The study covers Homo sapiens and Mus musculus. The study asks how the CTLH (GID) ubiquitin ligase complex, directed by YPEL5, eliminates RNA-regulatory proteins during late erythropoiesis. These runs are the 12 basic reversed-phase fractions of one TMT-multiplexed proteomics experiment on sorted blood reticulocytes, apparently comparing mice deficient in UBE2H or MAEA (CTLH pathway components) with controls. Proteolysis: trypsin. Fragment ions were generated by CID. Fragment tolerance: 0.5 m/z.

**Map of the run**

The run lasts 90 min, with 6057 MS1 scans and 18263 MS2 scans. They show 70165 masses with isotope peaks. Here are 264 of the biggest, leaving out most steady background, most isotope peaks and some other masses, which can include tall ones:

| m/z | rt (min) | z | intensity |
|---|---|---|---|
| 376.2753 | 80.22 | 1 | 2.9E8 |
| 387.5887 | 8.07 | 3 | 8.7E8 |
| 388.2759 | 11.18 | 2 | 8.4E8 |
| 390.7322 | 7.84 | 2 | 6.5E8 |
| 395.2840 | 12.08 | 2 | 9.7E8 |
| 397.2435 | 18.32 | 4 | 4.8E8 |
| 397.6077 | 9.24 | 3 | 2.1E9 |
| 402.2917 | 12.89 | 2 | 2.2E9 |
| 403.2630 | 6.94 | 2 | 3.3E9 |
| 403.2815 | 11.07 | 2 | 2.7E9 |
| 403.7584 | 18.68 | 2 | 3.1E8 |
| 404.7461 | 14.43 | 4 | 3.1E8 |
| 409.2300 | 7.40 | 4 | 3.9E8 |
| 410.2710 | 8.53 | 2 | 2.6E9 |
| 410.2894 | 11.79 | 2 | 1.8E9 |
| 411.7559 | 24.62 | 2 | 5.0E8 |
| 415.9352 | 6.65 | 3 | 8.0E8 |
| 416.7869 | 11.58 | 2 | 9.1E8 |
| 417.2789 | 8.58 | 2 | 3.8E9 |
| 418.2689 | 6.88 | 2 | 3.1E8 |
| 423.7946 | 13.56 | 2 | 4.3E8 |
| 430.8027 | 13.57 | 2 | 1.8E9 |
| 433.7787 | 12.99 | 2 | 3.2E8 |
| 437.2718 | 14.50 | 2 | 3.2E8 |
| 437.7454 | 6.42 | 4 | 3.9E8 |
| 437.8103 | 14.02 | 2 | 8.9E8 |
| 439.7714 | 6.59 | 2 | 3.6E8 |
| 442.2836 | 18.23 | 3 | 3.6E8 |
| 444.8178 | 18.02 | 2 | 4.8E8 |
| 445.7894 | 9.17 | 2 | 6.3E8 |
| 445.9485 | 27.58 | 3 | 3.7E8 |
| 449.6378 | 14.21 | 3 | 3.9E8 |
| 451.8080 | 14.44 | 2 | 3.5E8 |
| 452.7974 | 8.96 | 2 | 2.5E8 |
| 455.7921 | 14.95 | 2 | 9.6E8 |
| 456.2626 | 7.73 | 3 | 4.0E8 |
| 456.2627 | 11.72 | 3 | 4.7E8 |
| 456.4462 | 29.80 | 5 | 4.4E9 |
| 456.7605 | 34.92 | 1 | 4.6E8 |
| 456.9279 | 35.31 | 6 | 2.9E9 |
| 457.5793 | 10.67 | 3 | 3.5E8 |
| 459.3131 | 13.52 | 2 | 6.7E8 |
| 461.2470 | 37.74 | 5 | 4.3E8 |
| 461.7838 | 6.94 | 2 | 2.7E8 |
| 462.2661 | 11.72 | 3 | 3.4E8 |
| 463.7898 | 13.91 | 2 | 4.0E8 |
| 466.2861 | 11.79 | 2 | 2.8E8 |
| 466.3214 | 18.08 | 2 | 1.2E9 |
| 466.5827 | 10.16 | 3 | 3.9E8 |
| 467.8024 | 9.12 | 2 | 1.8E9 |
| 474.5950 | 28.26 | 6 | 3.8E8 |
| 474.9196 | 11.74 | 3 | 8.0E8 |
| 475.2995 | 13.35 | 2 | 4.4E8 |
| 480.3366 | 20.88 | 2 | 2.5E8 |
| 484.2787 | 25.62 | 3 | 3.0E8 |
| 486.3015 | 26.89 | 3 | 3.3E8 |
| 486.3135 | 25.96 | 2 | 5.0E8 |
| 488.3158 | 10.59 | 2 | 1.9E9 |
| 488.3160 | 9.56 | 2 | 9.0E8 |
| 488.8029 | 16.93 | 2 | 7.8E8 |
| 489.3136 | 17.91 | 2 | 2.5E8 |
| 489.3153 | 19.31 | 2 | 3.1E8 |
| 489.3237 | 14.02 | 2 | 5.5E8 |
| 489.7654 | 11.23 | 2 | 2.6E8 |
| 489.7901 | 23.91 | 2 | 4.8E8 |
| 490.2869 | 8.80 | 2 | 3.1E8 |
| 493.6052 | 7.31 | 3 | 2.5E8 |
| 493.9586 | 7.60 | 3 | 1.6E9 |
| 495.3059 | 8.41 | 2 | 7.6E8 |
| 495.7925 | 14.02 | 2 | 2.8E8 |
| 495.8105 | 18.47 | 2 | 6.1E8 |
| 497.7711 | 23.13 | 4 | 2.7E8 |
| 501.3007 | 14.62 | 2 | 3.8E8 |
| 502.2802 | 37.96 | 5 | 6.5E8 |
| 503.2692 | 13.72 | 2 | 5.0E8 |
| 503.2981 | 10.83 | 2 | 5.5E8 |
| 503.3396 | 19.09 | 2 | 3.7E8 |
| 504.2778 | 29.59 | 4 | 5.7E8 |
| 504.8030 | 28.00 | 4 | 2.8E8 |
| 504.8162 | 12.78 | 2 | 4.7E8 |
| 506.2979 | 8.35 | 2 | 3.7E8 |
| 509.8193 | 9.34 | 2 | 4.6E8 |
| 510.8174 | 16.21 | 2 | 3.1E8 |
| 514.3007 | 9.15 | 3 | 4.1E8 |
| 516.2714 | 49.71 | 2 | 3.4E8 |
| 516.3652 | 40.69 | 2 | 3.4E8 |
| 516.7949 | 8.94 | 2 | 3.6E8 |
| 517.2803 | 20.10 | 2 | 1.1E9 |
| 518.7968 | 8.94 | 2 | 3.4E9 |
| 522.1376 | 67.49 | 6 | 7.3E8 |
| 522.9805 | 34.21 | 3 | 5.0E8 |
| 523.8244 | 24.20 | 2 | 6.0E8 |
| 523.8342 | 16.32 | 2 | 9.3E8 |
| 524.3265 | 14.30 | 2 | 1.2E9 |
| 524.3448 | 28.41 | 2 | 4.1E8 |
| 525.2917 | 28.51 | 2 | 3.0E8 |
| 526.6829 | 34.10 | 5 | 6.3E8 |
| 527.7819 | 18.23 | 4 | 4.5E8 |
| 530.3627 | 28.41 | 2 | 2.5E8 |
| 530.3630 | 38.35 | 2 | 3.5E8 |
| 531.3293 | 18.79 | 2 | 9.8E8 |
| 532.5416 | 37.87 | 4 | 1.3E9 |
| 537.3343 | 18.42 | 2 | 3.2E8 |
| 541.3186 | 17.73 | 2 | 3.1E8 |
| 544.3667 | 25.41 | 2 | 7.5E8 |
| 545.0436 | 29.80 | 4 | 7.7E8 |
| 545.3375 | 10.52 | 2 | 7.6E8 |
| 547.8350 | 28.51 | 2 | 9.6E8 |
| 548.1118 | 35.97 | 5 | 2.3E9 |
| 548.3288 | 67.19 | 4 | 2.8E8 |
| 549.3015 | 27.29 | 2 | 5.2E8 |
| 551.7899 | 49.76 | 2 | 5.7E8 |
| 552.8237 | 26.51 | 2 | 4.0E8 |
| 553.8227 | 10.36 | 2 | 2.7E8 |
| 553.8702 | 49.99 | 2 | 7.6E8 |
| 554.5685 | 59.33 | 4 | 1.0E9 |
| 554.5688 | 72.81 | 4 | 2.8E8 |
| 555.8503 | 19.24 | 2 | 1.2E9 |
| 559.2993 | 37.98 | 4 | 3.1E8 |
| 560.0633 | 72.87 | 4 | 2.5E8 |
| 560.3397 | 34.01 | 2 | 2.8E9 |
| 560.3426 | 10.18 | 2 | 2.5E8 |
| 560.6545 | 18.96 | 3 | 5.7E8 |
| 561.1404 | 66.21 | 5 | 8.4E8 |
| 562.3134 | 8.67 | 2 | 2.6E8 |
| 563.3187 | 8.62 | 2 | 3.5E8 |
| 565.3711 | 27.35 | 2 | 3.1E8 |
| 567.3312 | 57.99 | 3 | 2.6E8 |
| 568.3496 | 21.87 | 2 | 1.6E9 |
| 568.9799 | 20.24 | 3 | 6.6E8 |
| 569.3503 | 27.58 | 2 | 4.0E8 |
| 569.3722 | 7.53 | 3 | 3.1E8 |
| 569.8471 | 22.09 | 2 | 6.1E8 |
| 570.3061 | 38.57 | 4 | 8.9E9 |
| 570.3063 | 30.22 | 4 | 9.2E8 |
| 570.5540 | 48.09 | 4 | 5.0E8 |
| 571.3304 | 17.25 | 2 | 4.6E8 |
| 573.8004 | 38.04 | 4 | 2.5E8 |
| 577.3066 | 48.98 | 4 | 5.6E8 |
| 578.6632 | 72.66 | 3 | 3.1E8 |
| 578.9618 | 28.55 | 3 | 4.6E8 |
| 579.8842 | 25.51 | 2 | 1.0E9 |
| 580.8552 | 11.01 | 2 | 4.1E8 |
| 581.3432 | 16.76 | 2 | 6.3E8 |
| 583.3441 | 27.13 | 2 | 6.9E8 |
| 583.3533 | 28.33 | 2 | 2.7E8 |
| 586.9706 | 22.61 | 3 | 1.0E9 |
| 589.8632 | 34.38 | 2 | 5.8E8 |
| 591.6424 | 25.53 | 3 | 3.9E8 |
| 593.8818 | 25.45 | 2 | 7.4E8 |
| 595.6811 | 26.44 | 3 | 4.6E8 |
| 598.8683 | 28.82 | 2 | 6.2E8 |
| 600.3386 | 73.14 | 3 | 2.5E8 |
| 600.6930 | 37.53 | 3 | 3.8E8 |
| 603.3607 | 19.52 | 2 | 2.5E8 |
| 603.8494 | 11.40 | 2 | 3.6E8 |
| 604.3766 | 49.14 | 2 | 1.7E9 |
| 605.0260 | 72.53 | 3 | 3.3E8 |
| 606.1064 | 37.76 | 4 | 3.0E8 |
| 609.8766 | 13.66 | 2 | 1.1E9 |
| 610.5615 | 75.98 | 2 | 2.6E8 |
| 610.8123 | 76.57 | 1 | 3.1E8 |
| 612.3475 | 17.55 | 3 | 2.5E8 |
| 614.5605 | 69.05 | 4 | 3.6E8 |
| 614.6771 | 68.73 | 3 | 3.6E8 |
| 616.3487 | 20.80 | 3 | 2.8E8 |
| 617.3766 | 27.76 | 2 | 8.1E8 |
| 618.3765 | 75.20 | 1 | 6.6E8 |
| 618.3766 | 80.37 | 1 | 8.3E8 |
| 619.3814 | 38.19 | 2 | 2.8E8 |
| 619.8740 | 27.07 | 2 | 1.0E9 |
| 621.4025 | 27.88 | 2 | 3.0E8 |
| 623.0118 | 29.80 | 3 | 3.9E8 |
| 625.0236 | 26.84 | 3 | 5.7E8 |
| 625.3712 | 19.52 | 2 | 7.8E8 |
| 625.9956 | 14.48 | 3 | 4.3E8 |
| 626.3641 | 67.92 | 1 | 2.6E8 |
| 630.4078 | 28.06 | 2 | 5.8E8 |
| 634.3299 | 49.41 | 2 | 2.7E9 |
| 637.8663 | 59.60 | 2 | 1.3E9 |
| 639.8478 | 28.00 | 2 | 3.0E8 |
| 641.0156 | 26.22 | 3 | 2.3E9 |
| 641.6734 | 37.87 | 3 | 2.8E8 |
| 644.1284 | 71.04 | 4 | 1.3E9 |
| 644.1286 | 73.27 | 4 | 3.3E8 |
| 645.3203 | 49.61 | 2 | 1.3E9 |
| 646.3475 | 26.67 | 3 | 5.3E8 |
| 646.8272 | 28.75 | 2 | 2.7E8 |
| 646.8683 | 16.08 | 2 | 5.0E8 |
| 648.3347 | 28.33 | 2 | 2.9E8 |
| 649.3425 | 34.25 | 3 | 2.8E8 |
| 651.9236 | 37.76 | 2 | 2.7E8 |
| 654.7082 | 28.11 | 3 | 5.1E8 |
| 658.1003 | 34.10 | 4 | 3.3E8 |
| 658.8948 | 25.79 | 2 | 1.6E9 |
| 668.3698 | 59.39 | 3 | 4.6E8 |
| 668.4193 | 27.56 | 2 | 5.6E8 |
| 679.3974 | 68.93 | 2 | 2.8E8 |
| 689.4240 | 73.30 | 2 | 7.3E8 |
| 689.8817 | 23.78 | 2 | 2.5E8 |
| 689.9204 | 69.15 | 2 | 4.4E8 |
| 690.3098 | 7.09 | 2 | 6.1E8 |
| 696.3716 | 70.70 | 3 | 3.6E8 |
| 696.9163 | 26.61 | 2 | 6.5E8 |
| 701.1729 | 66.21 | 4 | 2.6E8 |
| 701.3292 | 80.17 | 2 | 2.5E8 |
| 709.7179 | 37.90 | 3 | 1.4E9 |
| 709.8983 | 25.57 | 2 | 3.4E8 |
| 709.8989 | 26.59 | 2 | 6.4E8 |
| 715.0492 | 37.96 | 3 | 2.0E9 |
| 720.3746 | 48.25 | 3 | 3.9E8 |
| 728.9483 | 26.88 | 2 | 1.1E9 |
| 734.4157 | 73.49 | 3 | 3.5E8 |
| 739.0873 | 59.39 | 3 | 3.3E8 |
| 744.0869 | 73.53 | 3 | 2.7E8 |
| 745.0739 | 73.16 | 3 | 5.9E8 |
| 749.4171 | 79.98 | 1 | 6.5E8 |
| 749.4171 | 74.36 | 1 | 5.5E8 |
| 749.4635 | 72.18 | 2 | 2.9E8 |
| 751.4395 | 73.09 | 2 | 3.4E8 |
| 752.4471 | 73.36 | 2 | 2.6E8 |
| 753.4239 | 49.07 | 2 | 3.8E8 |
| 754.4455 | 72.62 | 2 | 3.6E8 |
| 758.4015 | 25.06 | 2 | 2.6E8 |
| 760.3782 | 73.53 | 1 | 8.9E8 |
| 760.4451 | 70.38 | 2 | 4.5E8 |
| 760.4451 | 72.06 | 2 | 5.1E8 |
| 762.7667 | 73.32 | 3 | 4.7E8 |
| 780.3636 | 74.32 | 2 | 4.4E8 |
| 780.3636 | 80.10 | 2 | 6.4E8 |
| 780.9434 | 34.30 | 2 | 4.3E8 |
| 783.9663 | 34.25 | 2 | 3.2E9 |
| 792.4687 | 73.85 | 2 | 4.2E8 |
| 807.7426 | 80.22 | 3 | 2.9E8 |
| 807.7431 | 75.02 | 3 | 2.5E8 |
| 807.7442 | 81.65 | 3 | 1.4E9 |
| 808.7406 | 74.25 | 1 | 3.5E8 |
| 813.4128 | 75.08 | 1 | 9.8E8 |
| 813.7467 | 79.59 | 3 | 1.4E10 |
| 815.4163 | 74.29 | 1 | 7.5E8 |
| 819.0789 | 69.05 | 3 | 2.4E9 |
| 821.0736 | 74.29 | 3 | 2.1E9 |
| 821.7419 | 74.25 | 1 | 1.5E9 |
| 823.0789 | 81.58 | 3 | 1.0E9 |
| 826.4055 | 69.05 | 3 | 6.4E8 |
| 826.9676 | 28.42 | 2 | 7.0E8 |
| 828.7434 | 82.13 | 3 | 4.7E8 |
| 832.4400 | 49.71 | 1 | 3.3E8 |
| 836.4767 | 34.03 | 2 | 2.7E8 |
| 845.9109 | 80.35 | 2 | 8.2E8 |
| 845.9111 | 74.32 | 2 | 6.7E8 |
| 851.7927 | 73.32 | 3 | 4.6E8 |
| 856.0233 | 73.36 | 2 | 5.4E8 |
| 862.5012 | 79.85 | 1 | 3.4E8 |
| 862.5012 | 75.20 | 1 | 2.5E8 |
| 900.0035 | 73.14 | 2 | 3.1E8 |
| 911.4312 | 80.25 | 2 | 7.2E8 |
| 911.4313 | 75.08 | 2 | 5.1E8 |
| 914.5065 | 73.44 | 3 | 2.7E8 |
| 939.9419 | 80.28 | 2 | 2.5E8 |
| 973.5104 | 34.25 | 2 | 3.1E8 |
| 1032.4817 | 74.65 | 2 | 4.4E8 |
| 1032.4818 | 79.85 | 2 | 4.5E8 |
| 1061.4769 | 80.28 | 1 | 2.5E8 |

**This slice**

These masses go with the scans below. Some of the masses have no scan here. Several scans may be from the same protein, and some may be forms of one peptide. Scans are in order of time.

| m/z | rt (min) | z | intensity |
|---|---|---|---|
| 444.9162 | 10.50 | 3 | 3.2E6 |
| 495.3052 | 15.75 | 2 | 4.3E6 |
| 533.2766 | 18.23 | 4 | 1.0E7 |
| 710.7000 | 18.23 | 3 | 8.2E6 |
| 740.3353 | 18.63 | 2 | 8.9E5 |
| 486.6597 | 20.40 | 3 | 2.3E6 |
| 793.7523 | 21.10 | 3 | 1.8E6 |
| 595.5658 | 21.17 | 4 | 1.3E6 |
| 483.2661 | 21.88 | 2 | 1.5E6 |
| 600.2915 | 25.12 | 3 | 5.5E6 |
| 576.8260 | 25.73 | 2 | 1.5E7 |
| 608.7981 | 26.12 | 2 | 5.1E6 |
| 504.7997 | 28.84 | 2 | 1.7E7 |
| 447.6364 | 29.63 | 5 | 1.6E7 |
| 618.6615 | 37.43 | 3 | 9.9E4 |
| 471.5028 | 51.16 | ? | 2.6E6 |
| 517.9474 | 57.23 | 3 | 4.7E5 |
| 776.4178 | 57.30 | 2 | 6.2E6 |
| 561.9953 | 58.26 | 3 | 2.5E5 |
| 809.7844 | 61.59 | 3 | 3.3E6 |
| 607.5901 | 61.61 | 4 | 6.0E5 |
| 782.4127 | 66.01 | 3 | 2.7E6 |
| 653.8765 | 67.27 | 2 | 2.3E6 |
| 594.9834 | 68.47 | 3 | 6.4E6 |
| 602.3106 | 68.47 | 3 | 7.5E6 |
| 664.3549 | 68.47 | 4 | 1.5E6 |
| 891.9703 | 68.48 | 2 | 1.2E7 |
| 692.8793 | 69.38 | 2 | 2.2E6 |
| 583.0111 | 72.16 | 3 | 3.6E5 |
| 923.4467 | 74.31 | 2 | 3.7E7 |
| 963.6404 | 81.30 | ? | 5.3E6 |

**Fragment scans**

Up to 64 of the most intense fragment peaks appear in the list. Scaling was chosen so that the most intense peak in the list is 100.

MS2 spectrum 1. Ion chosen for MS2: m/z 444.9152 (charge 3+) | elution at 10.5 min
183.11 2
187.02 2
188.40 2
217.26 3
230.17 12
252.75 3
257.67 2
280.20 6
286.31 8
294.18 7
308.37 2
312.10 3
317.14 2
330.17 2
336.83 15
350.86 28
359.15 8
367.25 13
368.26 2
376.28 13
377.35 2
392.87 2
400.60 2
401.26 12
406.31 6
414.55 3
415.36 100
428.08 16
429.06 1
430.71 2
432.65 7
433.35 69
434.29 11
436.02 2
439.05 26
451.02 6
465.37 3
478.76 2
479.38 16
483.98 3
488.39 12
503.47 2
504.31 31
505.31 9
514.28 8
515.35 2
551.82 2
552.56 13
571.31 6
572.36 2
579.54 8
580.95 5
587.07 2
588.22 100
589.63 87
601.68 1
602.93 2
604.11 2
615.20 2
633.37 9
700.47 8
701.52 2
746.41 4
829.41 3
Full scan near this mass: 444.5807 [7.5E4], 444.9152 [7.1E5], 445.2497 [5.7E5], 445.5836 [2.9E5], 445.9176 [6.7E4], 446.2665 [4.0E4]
Sequence: [TMT6plex]-HFGEEAGK[TMT6plex]
Estimated confidence: confident
From: Disheveled-associated activator of morphogenesis 1 (Daam1, Q8BPM0)
Explained peaks:
- y3++, 252.75
- b3++, 286.31
- b4++, 350.86
- b1, 367.25
- b1 isotope, 368.26
- y1, 376.28
- y1 isotope, 377.35
- y6-H2O++, 401.26
- b5++, 415.36
- y2, 433.35
- y2 isotope, 434.29
- precursor-H2O+++, 439.05
- b7++, 479.38
- y7++, 483.98
- y3, 504.31
- y3 isotope, 505.31
- b2, 514.28
- b2 isotope, 515.35
- b3, 571.31
- b3 isotope, 572.36
- y4, 633.37
- b4, 700.47
- b4 isotope, 701.52
- b5, 829.41

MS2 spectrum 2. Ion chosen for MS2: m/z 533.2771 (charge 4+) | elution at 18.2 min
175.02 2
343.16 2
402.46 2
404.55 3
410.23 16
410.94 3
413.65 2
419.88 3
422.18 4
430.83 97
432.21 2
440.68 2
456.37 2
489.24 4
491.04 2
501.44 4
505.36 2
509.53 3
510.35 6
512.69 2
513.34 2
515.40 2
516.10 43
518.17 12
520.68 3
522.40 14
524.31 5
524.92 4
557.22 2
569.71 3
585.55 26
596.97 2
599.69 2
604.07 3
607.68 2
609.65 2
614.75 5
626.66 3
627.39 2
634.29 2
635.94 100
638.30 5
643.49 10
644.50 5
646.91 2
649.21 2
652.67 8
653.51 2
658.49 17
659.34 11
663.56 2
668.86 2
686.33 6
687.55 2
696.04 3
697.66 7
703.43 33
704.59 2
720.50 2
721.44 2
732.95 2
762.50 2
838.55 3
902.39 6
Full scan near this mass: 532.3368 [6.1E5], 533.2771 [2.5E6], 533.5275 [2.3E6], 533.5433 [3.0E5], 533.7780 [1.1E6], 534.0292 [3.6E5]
Sequence: [TMT6plex]-LLETTDRPDGHQNNLR with a sodium ion in place of a proton (+21.982 Da); the site is not settled
Estimated confidence: probable
From: Importin subunit beta-1 (Kpnb1, P70168)
Explained peaks:
- y1, 175.02
- y10+++, 410.23
- b2, 456.37
- y4, 516.10
- b3, 585.55
- y10++, 614.75
- a4, 658.49
- b4, 686.33
- b6, 902.39

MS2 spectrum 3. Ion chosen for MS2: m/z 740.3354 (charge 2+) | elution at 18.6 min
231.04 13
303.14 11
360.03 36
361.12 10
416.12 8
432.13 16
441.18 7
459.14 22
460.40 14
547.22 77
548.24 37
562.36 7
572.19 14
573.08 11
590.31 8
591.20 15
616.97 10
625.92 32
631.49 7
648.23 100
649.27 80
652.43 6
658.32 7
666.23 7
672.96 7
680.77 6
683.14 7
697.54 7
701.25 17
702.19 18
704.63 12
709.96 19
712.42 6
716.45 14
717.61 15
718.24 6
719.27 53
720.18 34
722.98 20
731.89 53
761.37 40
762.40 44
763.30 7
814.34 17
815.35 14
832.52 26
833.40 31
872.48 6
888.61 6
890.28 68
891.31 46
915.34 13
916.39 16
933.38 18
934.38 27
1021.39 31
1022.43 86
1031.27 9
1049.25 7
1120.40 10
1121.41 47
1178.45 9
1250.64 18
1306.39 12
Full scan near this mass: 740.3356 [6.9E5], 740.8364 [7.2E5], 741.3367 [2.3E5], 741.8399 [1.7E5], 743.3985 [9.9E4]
Sequence: TEEVMELTDEQR
Estimated confidence: confident
From: Ubiquitin carboxyl-terminal hydrolase 47 (Usp47, Q8BY87)
Explained peaks:
- b2, 231.04
- y2, 303.14
- b3, 360.03
- b3 isotope, 361.12
- y3, 432.13
- b4-H2O, 441.18
- b4, 459.14
- y4, 547.22
- y4 isotope, 548.24
- b5-H2O, 572.19
- b5, 590.31
- y5, 648.23
- y11-H2O++, 680.77
- b6-H2O, 701.25
- b6, 719.27
- y6, 761.37
- b7-H2O, 814.34
- y7-H2O, 872.48
- y7, 890.28
- y7 isotope, 891.31
- b8-H2O, 915.34
- b8, 933.38
- y8, 1021.39
- y9, 1120.40

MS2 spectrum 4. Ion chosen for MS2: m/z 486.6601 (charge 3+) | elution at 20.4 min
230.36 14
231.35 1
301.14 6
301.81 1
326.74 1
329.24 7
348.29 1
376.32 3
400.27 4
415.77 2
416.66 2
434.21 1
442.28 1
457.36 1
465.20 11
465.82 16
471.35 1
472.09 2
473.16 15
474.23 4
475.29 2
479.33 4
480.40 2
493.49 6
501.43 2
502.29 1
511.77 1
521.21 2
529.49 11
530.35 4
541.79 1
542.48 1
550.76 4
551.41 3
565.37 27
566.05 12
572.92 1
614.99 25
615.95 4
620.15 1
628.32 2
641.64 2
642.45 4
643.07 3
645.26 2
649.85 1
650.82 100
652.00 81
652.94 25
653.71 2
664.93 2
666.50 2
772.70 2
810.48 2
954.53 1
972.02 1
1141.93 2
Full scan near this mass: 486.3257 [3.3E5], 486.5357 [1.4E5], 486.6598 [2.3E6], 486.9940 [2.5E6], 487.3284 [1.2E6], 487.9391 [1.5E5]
Sequence: [TMT6plex]-VAEVK[TMT6plex]PK[TMT6plex]
Estimated confidence: confident
From: Disheveled-associated activator of morphogenesis 1 (Daam1, Q8BPM0) (or a close relative)
Explained peaks:
- b1, 329.24
- y1, 376.32
- b2, 400.27
- y3++, 415.77
- y4++, 465.82
- y2, 473.16
- y2 isotope, 474.23
- b5++, 493.49
- b3 or y5++, 529.49
- y6++, 565.37

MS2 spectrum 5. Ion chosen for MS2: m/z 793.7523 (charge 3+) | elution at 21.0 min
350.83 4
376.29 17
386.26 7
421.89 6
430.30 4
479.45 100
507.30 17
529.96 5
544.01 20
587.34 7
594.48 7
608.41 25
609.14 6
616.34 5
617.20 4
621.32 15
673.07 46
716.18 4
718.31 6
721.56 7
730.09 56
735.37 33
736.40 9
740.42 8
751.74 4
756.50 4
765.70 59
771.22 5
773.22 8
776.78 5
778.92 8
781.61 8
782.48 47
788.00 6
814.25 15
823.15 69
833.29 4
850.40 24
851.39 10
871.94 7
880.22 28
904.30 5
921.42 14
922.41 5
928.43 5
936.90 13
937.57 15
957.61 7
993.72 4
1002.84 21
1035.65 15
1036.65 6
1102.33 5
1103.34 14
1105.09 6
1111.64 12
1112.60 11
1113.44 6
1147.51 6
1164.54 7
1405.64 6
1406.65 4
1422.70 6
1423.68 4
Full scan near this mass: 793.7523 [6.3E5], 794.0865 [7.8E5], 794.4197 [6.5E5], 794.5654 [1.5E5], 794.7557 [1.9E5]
Sequence: [TMT6plex]-K[TMT6plex]LAADEEENADNNMK[TMT6plex]
Estimated confidence: confident
From: Transferrin receptor protein 1 (Tfrc, Q62351)
Explained peaks:
- b2++, 350.83
- y1, 376.29
- b3++, 386.26
- b4++, 421.89
- b5++, 479.45
- y2, 507.30
- b6++, 544.01
- b1, 587.34
- b7++, 608.41
- y3, 621.32
- b8++, 673.07
- y4-NH3, 718.31
- b9++, 730.09
- y4, 735.37
- y4 isotope, 736.40
- b10-H2O++, 756.50
- b10++, 765.70
- b11++, 823.15
- y5, 850.40
- y5 isotope, 851.39
- b12++, 880.22
- y6, 921.42
- y6 isotope, 922.41
- b13++, 936.90
- b5, 957.61
- b14++, 1002.84
- y7, 1035.65
- y7 isotope, 1036.65
- y8-NH3, 1147.51
- y8, 1164.54
- y10, 1422.70
- y10 isotope, 1423.68

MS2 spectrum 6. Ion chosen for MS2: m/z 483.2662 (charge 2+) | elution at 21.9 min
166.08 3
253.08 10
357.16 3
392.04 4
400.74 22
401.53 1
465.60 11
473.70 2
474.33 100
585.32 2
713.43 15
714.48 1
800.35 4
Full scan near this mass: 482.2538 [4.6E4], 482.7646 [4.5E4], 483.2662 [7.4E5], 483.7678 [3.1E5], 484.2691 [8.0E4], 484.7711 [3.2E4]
Sequence: [TMT6plex]-VANAQSF
Estimated confidence: confident
From: Transferrin receptor protein 1 (Tfrc, Q62351)
Explained peaks:
- y1, 166.08
- y2, 253.08
- precursor-H2O++, 474.33
- b4, 585.32
- b5, 713.43
- b5 isotope, 714.48
- b6, 800.35

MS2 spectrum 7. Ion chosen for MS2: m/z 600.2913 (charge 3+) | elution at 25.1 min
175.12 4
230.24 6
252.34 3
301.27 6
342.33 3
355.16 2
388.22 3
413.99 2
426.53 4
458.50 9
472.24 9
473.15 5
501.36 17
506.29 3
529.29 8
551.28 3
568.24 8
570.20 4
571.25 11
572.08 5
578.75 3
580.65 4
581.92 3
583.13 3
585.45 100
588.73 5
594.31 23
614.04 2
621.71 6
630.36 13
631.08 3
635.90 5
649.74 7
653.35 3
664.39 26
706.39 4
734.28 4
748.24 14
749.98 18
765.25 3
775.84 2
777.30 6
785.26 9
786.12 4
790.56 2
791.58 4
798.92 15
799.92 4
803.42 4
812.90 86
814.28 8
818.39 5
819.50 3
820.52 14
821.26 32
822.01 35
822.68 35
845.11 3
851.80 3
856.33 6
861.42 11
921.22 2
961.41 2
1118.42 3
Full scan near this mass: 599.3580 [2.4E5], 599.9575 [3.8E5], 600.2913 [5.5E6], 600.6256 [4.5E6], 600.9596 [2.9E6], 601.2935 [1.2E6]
Sequence: [TMT6plex]-ASLYPC[Carbamidomethyl]PETPQER plus a sodium ion in place of a proton (+21.982 Da), site not determined
Estimated confidence: probable
From: V-type proton ATPase 116 kDa subunit a 1 (Atp6v0a1, Q9Z1G4)
Explained peaks:
- y1, 175.12
- b1, 301.27
- b2, 388.22
- b3, 501.36
- y4, 529.29
- y9++, 568.24
- b8++, 585.45
- precursor-H2O+++, 594.31
- y5, 630.36
- b9++, 635.90
- y10++, 649.74
- b4, 664.39
- y11++, 706.39
- b11++, 748.24
- y12++, 749.98
- b12++, 812.90
- y7-NH3, 861.42

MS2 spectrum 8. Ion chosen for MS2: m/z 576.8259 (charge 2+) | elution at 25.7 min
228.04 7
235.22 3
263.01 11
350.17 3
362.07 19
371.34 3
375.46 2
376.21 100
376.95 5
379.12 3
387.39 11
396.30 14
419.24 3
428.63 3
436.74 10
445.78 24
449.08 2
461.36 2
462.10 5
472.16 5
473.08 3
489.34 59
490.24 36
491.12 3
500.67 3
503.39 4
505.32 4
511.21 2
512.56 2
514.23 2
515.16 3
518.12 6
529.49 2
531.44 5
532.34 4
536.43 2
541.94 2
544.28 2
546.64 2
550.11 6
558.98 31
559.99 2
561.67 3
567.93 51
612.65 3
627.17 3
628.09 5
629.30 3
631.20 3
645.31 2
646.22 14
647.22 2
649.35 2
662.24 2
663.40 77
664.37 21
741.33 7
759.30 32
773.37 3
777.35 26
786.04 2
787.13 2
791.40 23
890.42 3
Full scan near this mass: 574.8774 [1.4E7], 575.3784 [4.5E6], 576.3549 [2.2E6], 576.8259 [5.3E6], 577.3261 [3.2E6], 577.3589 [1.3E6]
Sequence: FDVQSSLK[TMT6plex]
Estimated confidence: confident
From: Tripeptidyl-peptidase 2 (Tpp2, Q64514)
Explained peaks:
- b2, 263.01
- b3, 362.07
- y1, 376.21
- y5-H2O++, 387.39
- y5++, 396.30
- y6-H2O++, 436.74
- y6++, 445.78
- b4-H2O, 472.16
- y2, 489.34
- precursor-H2O++, 567.93
- y4-H2O, 645.31
- b6-H2O, 646.22
- y4, 663.40
- y4 isotope, 664.37
- b7-H2O, 759.30
- y5-H2O, 773.37
- b7, 777.35
- y5, 791.40

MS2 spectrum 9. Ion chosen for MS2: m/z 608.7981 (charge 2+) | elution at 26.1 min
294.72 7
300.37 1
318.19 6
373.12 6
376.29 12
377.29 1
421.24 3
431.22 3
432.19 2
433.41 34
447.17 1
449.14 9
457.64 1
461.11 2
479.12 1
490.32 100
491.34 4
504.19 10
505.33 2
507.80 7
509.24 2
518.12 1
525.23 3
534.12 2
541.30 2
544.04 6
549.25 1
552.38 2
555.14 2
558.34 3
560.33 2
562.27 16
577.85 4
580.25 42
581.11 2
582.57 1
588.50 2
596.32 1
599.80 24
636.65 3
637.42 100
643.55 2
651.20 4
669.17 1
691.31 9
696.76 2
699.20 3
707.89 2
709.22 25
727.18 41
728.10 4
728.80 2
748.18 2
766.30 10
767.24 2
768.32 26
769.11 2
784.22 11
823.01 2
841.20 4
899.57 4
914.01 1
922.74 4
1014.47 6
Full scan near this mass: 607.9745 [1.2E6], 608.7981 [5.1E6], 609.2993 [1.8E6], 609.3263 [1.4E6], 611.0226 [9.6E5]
Sequence: TTDMMFGGK[TMT6plex]
Estimated confidence: confident
From: Putative adenosylhomocysteinase 3 (Ahcyl2, Q68FL4)
Explained peaks:
- b3, 318.19
- y1, 376.29
- y1 isotope, 377.29
- b4-H2O, 431.22
- y2, 433.41
- b4, 449.14
- y3, 490.32
- y3 isotope, 491.34
- y7++, 507.80
- y8++, 558.34
- b5-H2O, 562.27
- b5, 580.25
- b5 isotope, 581.11
- precursor-H2O++, 599.80
- y4, 637.42
- b6-H2O, 709.22
- b6, 727.18
- b6 isotope, 728.10
- b7-H2O, 766.30
- b7-H2O isotope, 767.24
- y5, 768.32
- b7, 784.22
- b8, 841.20
- y6, 899.57
- y7, 1014.47

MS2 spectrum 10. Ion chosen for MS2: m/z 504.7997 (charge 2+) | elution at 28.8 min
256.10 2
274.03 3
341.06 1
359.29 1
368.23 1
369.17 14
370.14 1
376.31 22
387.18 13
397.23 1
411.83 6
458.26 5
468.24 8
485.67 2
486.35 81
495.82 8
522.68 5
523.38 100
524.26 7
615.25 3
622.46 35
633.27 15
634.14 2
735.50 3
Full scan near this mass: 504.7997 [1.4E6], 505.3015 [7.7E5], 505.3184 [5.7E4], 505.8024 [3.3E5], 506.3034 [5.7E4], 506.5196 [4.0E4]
Sequence: DASLVFK[TMT6plex]
Estimated confidence: confident
From: ATP-binding cassette sub-family E member 1 (Abce1, P61222)
Explained peaks:
- b3-H2O, 256.10
- b3, 274.03
- b4-H2O, 369.17
- b4-H2O isotope, 370.14
- y1, 376.31
- b4, 387.18
- y5++, 411.83
- a5, 458.26
- b5-H2O, 468.24
- b5, 486.35
- precursor-H2O++, 495.82
- y2, 523.38
- y2 isotope, 524.26
- b6-H2O, 615.25
- y3, 622.46
- b6, 633.27
- b6 isotope, 634.14
- y4, 735.50

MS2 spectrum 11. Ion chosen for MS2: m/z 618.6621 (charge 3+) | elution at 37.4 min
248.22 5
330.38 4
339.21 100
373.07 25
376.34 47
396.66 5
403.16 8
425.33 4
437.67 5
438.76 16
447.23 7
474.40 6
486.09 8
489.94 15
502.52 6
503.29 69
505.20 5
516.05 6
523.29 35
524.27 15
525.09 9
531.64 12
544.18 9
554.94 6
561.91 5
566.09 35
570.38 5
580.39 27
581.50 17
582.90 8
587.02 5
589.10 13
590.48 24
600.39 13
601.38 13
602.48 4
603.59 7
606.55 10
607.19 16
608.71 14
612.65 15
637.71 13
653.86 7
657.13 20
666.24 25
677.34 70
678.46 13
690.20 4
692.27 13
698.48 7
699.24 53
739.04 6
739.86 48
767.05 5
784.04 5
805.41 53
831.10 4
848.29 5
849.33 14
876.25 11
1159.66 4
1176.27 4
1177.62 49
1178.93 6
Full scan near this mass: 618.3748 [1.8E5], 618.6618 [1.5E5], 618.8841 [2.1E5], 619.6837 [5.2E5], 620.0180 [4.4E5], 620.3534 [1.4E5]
Sequence: [TMT6plex]-TM[Oxidation]DVIAEGDPGFK[TMT6plex]
Estimated confidence: confident
From: Protein FAM114A2 (Fam114a2, Q8VE88)
Explained peaks:
- y4++, 339.21
- y1, 376.34
- y5++, 396.66
- b5++, 403.16
- y6++, 425.33
- b6++, 438.76
- y7++, 489.94
- b7++, 503.29
- y2, 523.29
- y2 isotope, 524.27
- b8++, 531.64
- y3, 580.39
- b9++, 589.10
- precursor-H2O+++, 612.65
- b10++, 637.71
- b11++, 666.24
- y4, 677.34
- y4 isotope, 678.46
- b4, 692.27
- b12++, 739.86
- b5, 805.41
- y6, 849.33
- b6, 876.25
- b9, 1177.62

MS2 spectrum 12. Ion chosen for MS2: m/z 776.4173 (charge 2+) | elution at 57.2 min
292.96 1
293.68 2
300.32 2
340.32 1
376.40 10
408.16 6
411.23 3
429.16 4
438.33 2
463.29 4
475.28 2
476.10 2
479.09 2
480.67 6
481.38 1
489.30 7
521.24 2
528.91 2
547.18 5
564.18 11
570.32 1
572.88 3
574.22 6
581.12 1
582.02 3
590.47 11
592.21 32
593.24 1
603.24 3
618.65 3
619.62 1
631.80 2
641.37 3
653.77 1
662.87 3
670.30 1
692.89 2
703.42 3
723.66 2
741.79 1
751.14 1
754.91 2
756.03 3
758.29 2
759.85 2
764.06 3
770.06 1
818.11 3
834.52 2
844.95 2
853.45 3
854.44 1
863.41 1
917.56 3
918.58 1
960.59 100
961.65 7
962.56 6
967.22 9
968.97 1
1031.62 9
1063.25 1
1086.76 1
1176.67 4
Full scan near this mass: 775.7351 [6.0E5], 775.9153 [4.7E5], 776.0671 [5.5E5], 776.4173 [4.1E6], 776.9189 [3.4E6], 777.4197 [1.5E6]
Sequence: YEDLAPC[Carbamidomethyl]ITLK[TMT6plex]
Estimated confidence: confident
From: Tripeptidyl-peptidase 2 (Tpp2, Q64514)
Explained peaks:
- y1, 376.40
- b3, 408.16
- y2, 489.30
- b4, 521.24
- a5 or y8-H2O++, 564.18
- y8++, 572.88
- b5-H2O, 574.22
- y3, 590.47
- b5, 592.21
- b5 isotope, 593.24
- y4, 703.42
- y6, 960.59
- y6 isotope, 961.65
- y7, 1031.62
- b10, 1176.67

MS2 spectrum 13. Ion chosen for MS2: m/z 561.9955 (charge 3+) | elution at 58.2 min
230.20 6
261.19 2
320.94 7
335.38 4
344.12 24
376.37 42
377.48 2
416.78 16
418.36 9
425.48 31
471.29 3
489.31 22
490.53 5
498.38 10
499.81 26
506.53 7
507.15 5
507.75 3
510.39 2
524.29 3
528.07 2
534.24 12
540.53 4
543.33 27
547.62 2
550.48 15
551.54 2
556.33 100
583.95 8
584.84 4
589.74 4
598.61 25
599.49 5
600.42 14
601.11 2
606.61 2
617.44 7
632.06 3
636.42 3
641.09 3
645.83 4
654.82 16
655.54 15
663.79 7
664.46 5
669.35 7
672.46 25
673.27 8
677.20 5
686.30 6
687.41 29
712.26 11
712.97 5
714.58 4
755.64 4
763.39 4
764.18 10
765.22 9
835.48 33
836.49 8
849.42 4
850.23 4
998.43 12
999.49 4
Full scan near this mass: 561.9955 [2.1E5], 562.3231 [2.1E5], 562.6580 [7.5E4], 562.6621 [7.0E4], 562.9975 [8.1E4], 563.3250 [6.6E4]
Sequence: [TMT6plex]-VTIEYYS[Dehydrated]QLK[TMT6plex]
Estimated confidence: probable
From: 4-trimethylaminobutyraldehyde dehydrogenase (Aldh9a1, Q9JLJ2)
Explained peaks:
- y1, 376.37
- y1 isotope, 377.48
- b5++, 418.36
- y5++, 425.48
- y2-H2O, 471.29
- y2, 489.31
- b6++, 499.81
- b7++, 534.24
- b3, 543.33
- precursor-H2O+++, 556.33
- b8++, 598.61
- y3-NH3, 600.42
- y3, 617.44
- b9++, 654.82
- b4, 672.46
- b4 isotope, 673.27
- y4, 686.30
- b5, 835.48
- b5 isotope, 836.49
- y5, 849.42
- b6, 998.43
- b6 isotope, 999.49

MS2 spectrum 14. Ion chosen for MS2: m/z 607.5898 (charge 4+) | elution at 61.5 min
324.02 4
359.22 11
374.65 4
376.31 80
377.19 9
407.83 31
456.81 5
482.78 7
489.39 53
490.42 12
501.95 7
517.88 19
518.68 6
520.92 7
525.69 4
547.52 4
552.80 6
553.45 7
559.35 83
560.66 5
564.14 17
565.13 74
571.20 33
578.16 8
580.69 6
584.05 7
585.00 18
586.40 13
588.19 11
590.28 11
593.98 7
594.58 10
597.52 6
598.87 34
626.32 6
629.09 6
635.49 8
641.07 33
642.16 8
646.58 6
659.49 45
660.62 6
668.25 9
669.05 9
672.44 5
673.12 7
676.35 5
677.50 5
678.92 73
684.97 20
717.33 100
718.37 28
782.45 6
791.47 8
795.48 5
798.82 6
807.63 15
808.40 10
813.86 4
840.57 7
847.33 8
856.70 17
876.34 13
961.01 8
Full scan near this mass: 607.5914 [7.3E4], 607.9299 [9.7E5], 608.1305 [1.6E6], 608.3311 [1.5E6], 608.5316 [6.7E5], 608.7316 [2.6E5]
Sequence: [Acetyl]-SDK[TMT6plex]DPPESPVVTGVASTLK[TMT6plex]
Estimated confidence: confident
From: Protein FAM114A2 (Fam114a2, Q8VE88)
Explained peaks:
- b4++ or y1-NH3, 359.22
- y1, 376.31
- y1 isotope, 377.19
- b5++, 407.83
- y2, 489.39
- y2 isotope, 490.42
- y9++, 552.80
- b8++, 564.14
- y3, 590.28
- y4, 677.50
- b4, 717.33
- b4 isotope, 718.37
- y14++, 807.63
- b14++, 840.57
- b15++, 876.34
- b17-H2O++, 961.01

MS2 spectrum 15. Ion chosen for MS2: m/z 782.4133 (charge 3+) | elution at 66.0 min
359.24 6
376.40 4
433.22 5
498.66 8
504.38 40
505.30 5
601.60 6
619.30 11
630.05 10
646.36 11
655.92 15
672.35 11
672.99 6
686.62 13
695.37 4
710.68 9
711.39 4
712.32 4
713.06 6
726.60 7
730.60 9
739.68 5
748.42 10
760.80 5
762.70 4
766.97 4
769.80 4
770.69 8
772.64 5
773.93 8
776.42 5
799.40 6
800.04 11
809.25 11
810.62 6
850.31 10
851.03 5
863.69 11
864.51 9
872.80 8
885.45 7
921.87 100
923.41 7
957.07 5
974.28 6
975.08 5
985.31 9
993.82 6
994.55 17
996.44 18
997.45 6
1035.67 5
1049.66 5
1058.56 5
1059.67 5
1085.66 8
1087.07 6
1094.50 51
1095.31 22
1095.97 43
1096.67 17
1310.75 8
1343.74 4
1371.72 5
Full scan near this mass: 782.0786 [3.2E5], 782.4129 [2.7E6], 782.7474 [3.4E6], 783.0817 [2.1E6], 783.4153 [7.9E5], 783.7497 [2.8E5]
Sequence: [TMT6plex]-ESSIYLIGGSIPEEDAGK[TMT6plex], carrying a sodium ion in place of a proton (+21.982 Da) at an undetermined site
Estimated confidence: probable
From: Omega-amidase NIT2 (Nit2, Q9JHW2)
Explained peaks:
- y1, 376.40
- y2, 433.22
- y3, 504.38
- y4, 619.30
- b4, 646.36
- y11++, 655.92
- y12++, 712.32
- b5, 809.25
- y14++, 850.31
- b14++, 863.69
- b15++, 921.87
- b16++, 957.07
- b17++ or y17-H2O++, 985.31
- y7, 996.44
- y7 isotope, 997.45
- b7, 1035.67
- y11, 1310.75

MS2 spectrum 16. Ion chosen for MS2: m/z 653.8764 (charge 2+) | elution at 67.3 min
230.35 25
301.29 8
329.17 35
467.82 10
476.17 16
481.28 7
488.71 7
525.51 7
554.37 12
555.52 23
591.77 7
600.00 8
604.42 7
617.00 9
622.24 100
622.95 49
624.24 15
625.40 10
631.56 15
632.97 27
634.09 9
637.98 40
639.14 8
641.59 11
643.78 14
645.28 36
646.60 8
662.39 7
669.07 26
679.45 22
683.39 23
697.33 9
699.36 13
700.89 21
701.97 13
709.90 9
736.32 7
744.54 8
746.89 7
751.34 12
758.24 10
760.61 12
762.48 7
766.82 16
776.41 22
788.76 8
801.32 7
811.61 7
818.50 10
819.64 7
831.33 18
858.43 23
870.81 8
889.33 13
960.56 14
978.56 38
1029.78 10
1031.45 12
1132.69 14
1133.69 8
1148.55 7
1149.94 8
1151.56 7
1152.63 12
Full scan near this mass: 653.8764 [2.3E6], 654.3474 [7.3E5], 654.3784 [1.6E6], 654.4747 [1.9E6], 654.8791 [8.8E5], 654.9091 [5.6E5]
Sequence: [TMT6plex]-VFWNLAATR
Estimated confidence: confident
From: Protein CLN8 (Cln8, Q9QUK3)
Explained peaks:
- a1, 301.29
- b1, 329.17
- b2, 476.17
- y6, 645.28
- b3, 662.39
- b4-H2O, 758.24
- b4, 776.41
- y7, 831.33
- b5, 889.33
- b6, 960.56
- y8, 978.56
- b7, 1031.45
- b8, 1132.69
- b8 isotope, 1133.69

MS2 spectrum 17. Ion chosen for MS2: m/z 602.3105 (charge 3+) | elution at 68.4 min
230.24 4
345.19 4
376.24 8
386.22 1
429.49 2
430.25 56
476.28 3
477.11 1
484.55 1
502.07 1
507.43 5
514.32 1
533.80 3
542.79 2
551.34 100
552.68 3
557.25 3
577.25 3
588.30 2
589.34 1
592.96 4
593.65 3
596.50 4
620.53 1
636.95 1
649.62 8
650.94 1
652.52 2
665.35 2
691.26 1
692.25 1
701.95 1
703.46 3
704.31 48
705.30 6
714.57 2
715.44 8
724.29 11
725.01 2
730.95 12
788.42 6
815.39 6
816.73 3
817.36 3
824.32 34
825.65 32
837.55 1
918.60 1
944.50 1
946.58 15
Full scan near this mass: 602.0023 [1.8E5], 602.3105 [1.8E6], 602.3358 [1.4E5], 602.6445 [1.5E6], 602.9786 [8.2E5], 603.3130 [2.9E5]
Sequence: [TMT6plex]-DMIDLEANFEK[TMT6plex] with a sodium ion in place of a proton (+21.982 Da) (unlocalised)
Estimated confidence: probable
From: V-type proton ATPase 116 kDa subunit a 1 (Atp6v0a1, Q9Z1G4)
Explained peaks:
- b1, 345.19
- y1, 376.24
- y5++, 430.25
- b2, 476.28
- b2 isotope, 477.11
- y7++, 551.34
- b8-H2O++, 557.25
- b4, 704.31
- b4 isotope, 705.30
- b10++, 715.44
- y10++, 730.95
- y4, 788.42
- b5, 817.36
- b6, 946.58

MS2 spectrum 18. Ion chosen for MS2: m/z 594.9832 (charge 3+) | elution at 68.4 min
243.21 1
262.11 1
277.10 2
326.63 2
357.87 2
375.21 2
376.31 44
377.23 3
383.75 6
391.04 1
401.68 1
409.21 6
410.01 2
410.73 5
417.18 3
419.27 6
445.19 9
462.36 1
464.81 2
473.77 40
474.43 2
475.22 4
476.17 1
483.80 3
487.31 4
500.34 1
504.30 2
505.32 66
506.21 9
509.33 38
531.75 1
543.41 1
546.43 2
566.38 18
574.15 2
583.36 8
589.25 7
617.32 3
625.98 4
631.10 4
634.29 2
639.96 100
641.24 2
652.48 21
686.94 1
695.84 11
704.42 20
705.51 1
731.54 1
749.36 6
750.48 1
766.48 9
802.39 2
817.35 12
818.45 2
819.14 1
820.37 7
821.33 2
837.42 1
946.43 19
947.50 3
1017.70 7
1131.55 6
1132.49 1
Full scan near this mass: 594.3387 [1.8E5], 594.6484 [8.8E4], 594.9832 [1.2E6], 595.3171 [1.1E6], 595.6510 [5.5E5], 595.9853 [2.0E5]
Relative to scan 17, the neutral mass is about 21.98 Da lighter. The peaks in common include scan 17's b5, b6 and y1. Moved by the same mass, divided by the ion's charge: scan 17's y4 to 766.48, y5++ to 419.27.
Sequence: [TMT6plex]-DMIDLEANFEK[TMT6plex]
Estimated confidence: confident
From: V-type proton ATPase 116 kDa subunit a 1 (Atp6v0a1, Q9Z1G4)
Explained peaks:
- y1, 376.31
- y1 isotope, 377.23
- y4++, 383.75
- b5++, 409.21
- y5++, 419.27
- b6++, 473.77
- y6++, 483.80
- y2-H2O, 487.31
- y2, 505.32
- y2 isotope, 506.21
- b7++, 509.33
- b8++, 566.38
- b9++, 639.96
- y3, 652.48
- b4 or b10++, 704.42
- y4-NH3, 749.36
- y4-NH3 isotope, 750.48
- y4, 766.48
- b5, 817.35
- b5 isotope, 818.45
- b6, 946.43
- b6 isotope, 947.50
- b7, 1017.70
- b8, 1131.55
- b8 isotope, 1132.49

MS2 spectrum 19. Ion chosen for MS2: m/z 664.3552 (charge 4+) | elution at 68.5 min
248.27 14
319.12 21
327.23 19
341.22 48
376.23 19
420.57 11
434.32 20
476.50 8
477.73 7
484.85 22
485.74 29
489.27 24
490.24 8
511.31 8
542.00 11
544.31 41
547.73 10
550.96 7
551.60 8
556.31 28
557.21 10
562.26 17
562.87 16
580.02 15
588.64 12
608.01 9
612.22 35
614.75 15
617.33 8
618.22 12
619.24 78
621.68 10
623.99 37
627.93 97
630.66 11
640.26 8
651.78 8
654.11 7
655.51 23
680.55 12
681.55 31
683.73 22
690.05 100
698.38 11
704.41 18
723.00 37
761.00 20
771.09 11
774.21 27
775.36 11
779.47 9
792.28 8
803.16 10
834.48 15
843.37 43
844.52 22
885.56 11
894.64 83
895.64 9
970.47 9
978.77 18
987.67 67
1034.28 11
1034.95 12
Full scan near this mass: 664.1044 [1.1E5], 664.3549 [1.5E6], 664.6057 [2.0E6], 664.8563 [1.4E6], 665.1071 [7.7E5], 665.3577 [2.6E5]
Sequence: unassigned

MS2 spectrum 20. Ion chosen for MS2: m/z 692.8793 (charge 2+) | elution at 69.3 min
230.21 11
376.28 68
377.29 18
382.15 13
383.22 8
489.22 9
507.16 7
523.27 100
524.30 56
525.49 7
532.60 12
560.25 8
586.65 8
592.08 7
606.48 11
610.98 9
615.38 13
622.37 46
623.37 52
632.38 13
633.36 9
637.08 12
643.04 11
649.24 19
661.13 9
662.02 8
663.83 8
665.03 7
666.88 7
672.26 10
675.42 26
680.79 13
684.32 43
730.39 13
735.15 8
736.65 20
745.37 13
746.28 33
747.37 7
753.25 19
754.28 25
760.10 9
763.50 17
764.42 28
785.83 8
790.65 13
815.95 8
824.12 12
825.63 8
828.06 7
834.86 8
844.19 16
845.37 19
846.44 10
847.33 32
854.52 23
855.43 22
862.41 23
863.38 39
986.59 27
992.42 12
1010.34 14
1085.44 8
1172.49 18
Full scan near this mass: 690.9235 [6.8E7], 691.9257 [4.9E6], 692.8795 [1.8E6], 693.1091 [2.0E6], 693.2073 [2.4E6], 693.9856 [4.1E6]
Sequence: NVSVMTMVFK[TMT6plex]
Estimated confidence: confident
From: Translation initiation factor eIF2B subunit epsilon (Eif2b5, Q8CHW4)
Explained peaks:
- y1, 376.28
- y1 isotope, 377.29
- b4-H2O, 382.15
- y2, 523.27
- y3, 622.37
- b6, 632.38
- b7-H2O, 745.37
- b7-NH3, 746.28
- b7-NH3 isotope, 747.37
- b8-NH3, 845.37
- b8-NH3 isotope, 846.44
- y5, 854.52
- b8, 862.41
- b9-NH3, 992.42

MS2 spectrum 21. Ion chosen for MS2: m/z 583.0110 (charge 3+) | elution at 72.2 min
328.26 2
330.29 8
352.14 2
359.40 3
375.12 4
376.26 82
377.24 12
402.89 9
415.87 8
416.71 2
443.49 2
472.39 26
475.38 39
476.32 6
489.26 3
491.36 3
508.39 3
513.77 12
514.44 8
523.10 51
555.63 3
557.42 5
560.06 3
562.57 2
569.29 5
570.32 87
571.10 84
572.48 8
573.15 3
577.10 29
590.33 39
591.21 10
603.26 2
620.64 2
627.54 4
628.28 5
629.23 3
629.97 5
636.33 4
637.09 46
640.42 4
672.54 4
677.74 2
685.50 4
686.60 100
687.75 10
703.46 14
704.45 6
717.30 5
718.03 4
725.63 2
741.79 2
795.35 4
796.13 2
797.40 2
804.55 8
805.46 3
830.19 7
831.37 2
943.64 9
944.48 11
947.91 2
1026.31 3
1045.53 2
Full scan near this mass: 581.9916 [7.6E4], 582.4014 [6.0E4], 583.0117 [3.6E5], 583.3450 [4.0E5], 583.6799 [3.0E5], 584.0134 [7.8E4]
Sequence: [TMT6plex]-NQMNLLTLDVK[TMT6plex]
Estimated confidence: confident
From: Mitofusin-1 (Mfn1, Q811U4)
Explained peaks:
- y1, 376.26
- y1 isotope, 377.24
- y5++, 402.89
- b5++, 415.87
- b6++ or b2, 472.39
- y2, 475.38
- y2 isotope, 476.32
- b7-H2O++, 513.77
- b7++, 523.10
- b8-H2O++, 570.32
- precursor-H2O+++, 577.10
- y3, 590.33
- y3 isotope, 591.21
- b3, 603.26
- b9++, 637.09
- y4-H2O, 685.50
- b10++, 686.60
- y4, 703.46
- y4 isotope, 704.45
- b4, 717.30
- y5, 804.55
- y5 isotope, 805.46
- b6, 943.64

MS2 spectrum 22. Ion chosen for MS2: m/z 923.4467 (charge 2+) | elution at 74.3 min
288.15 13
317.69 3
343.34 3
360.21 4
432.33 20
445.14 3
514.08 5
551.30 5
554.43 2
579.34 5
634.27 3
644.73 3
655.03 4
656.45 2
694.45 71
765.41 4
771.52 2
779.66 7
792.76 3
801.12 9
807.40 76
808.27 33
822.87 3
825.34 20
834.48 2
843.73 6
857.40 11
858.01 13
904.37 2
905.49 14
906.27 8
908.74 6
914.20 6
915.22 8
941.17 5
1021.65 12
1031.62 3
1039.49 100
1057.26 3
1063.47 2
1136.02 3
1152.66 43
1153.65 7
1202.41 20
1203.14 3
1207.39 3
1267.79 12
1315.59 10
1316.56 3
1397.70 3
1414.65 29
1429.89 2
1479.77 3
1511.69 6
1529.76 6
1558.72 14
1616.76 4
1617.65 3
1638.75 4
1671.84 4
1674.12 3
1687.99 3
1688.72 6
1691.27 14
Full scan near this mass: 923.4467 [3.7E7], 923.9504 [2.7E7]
Sequence: [TMT6plex]-SDFDMVDYLNELR
Estimated confidence: confident
From: Importin subunit beta-1 (Kpnb1, P70168)
Explained peaks:
- y2, 288.15
- b2, 432.33
- a3, 551.30
- b3, 579.34
- y10++, 634.27
- b4, 694.45
- y12++, 765.41
- y6, 807.40
- y6 isotope, 808.27
- b5, 825.34
- y7-H2O, 904.37
- y7-NH3, 905.49
- y8, 1021.65
- b7, 1039.49
- y9, 1152.66
- y9 isotope, 1153.65
- b8, 1202.41
- y10, 1267.79
- b9, 1315.59
- b9 isotope, 1316.56
- y11-NH3, 1397.70
- y11, 1414.65
- y12-H2O, 1511.69
- y12, 1529.76
- b11, 1558.72
- b12, 1671.84

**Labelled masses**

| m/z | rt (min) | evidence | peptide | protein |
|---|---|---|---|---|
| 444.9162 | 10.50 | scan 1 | [TMT6plex]-HFGEEAGK[TMT6plex] | Daam1 |
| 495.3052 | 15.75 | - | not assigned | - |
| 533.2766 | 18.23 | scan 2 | [TMT6plex]-LLETTDRPDGHQNNLR + a sodium ion in place of a proton (+21.982 Da) (site open) | Kpnb1 |
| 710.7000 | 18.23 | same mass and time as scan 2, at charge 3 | [TMT6plex]-LLETTDRPDGHQNNLR plus a sodium ion in place of a proton (+21.982 Da), site not determined | Kpnb1 |
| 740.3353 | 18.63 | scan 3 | TEEVMELTDEQR | Usp47 |
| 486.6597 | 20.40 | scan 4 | [TMT6plex]-VAEVK[TMT6plex]PK[TMT6plex] | Daam1 (or a close relative) |
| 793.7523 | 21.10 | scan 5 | [TMT6plex]-K[TMT6plex]LAADEEENADNNMK[TMT6plex] | Tfrc |
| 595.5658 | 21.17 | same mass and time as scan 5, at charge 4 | [TMT6plex]-K[TMT6plex]LAADEEENADNNMK[TMT6plex] | Tfrc |
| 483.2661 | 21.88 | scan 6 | [TMT6plex]-VANAQSF | Tfrc |
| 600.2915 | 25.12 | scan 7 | [TMT6plex]-ASLYPC[Carbamidomethyl]PETPQER with a sodium ion in place of a proton (+21.982 Da); the site is not settled | Atp6v0a1 |
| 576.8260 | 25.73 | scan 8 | FDVQSSLK[TMT6plex] | Tpp2 |
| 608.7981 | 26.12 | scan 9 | TTDMMFGGK[TMT6plex] | Ahcyl2 |
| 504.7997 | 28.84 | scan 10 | DASLVFK[TMT6plex] | Abce1 |
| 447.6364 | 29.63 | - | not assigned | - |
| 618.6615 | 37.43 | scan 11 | [TMT6plex]-TM[Oxidation]DVIAEGDPGFK[TMT6plex] | Fam114a2 |
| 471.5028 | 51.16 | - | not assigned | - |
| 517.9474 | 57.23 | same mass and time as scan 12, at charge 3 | YEDLAPC[Carbamidomethyl]ITLK[TMT6plex] | Tpp2 |
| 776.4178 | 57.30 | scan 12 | YEDLAPC[Carbamidomethyl]ITLK[TMT6plex] | Tpp2 |
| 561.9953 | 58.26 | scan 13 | [TMT6plex]-VTIEYYS[Dehydrated]QLK[TMT6plex] | Aldh9a1 |
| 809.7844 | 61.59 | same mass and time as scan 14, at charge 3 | [Acetyl]-SDK[TMT6plex]DPPESPVVTGVASTLK[TMT6plex] | Fam114a2 |
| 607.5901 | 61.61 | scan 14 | [Acetyl]-SDK[TMT6plex]DPPESPVVTGVASTLK[TMT6plex] | Fam114a2 |
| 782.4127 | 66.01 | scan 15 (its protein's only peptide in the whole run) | [TMT6plex]-ESSIYLIGGSIPEEDAGK[TMT6plex], carrying a sodium ion in place of a proton (+21.982 Da) at an undetermined site | Nit2 (rests on one peptide) |
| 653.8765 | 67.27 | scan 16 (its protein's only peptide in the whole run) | [TMT6plex]-VFWNLAATR | Cln8 (rests on one peptide) |
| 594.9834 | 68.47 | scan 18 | [TMT6plex]-DMIDLEANFEK[TMT6plex] | Atp6v0a1 |
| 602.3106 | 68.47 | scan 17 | [TMT6plex]-DMIDLEANFEK[TMT6plex], carrying a sodium ion in place of a proton (+21.982 Da) at an undetermined site | Atp6v0a1 |
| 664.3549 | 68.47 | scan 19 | not assigned | - |
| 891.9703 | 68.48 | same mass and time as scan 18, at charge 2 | [TMT6plex]-DMIDLEANFEK[TMT6plex] | Atp6v0a1 |
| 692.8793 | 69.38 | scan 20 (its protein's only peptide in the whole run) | NVSVMTMVFK[TMT6plex] | Eif2b5 (rests on one peptide) |
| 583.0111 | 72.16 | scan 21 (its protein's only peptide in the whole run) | [TMT6plex]-NQMNLLTLDVK[TMT6plex] | Mfn1 (rests on one peptide) |
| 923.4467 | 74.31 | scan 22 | [TMT6plex]-SDFDMVDYLNELR | Kpnb1 |
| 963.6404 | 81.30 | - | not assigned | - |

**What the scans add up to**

- Scans 1 and 4: 2 peptides of Disheveled-associated activator of morphogenesis 1 (Daam1, Q8BPM0). These scans cover residues 786-792 and 958-965 of its 1077 residues. 1 of the peptides could also come from a close relative.
- Scans 2 and 22: 2 peptides of Importin subunit beta-1 (Kpnb1, P70168). These scans cover residues 510-525 and 750-762 of its 876 residues.
- Scans 5 and 6: 2 peptides of Transferrin receptor protein 1 (Tfrc, Q62351). These scans cover residues 39-53 and 270-276 of its 763 residues.
- Scans 7, 17 and 18: 2 peptides of V-type proton ATPase 116 kDa subunit a 1 (Atp6v0a1, Q9Z1G4). These scans cover residues 93-103 and 249-261 of its 839 residues.
- Scans 8 and 12: 2 peptides of Tripeptidyl-peptidase 2 (Tpp2, Q64514). These scans cover residues 773-791 of its 1262 residues.
- Scans 11 and 14: 2 peptides of Protein FAM114A2 (Fam114a2, Q8VE88). These scans cover residues 2-20 and 180-192 of its 497 residues.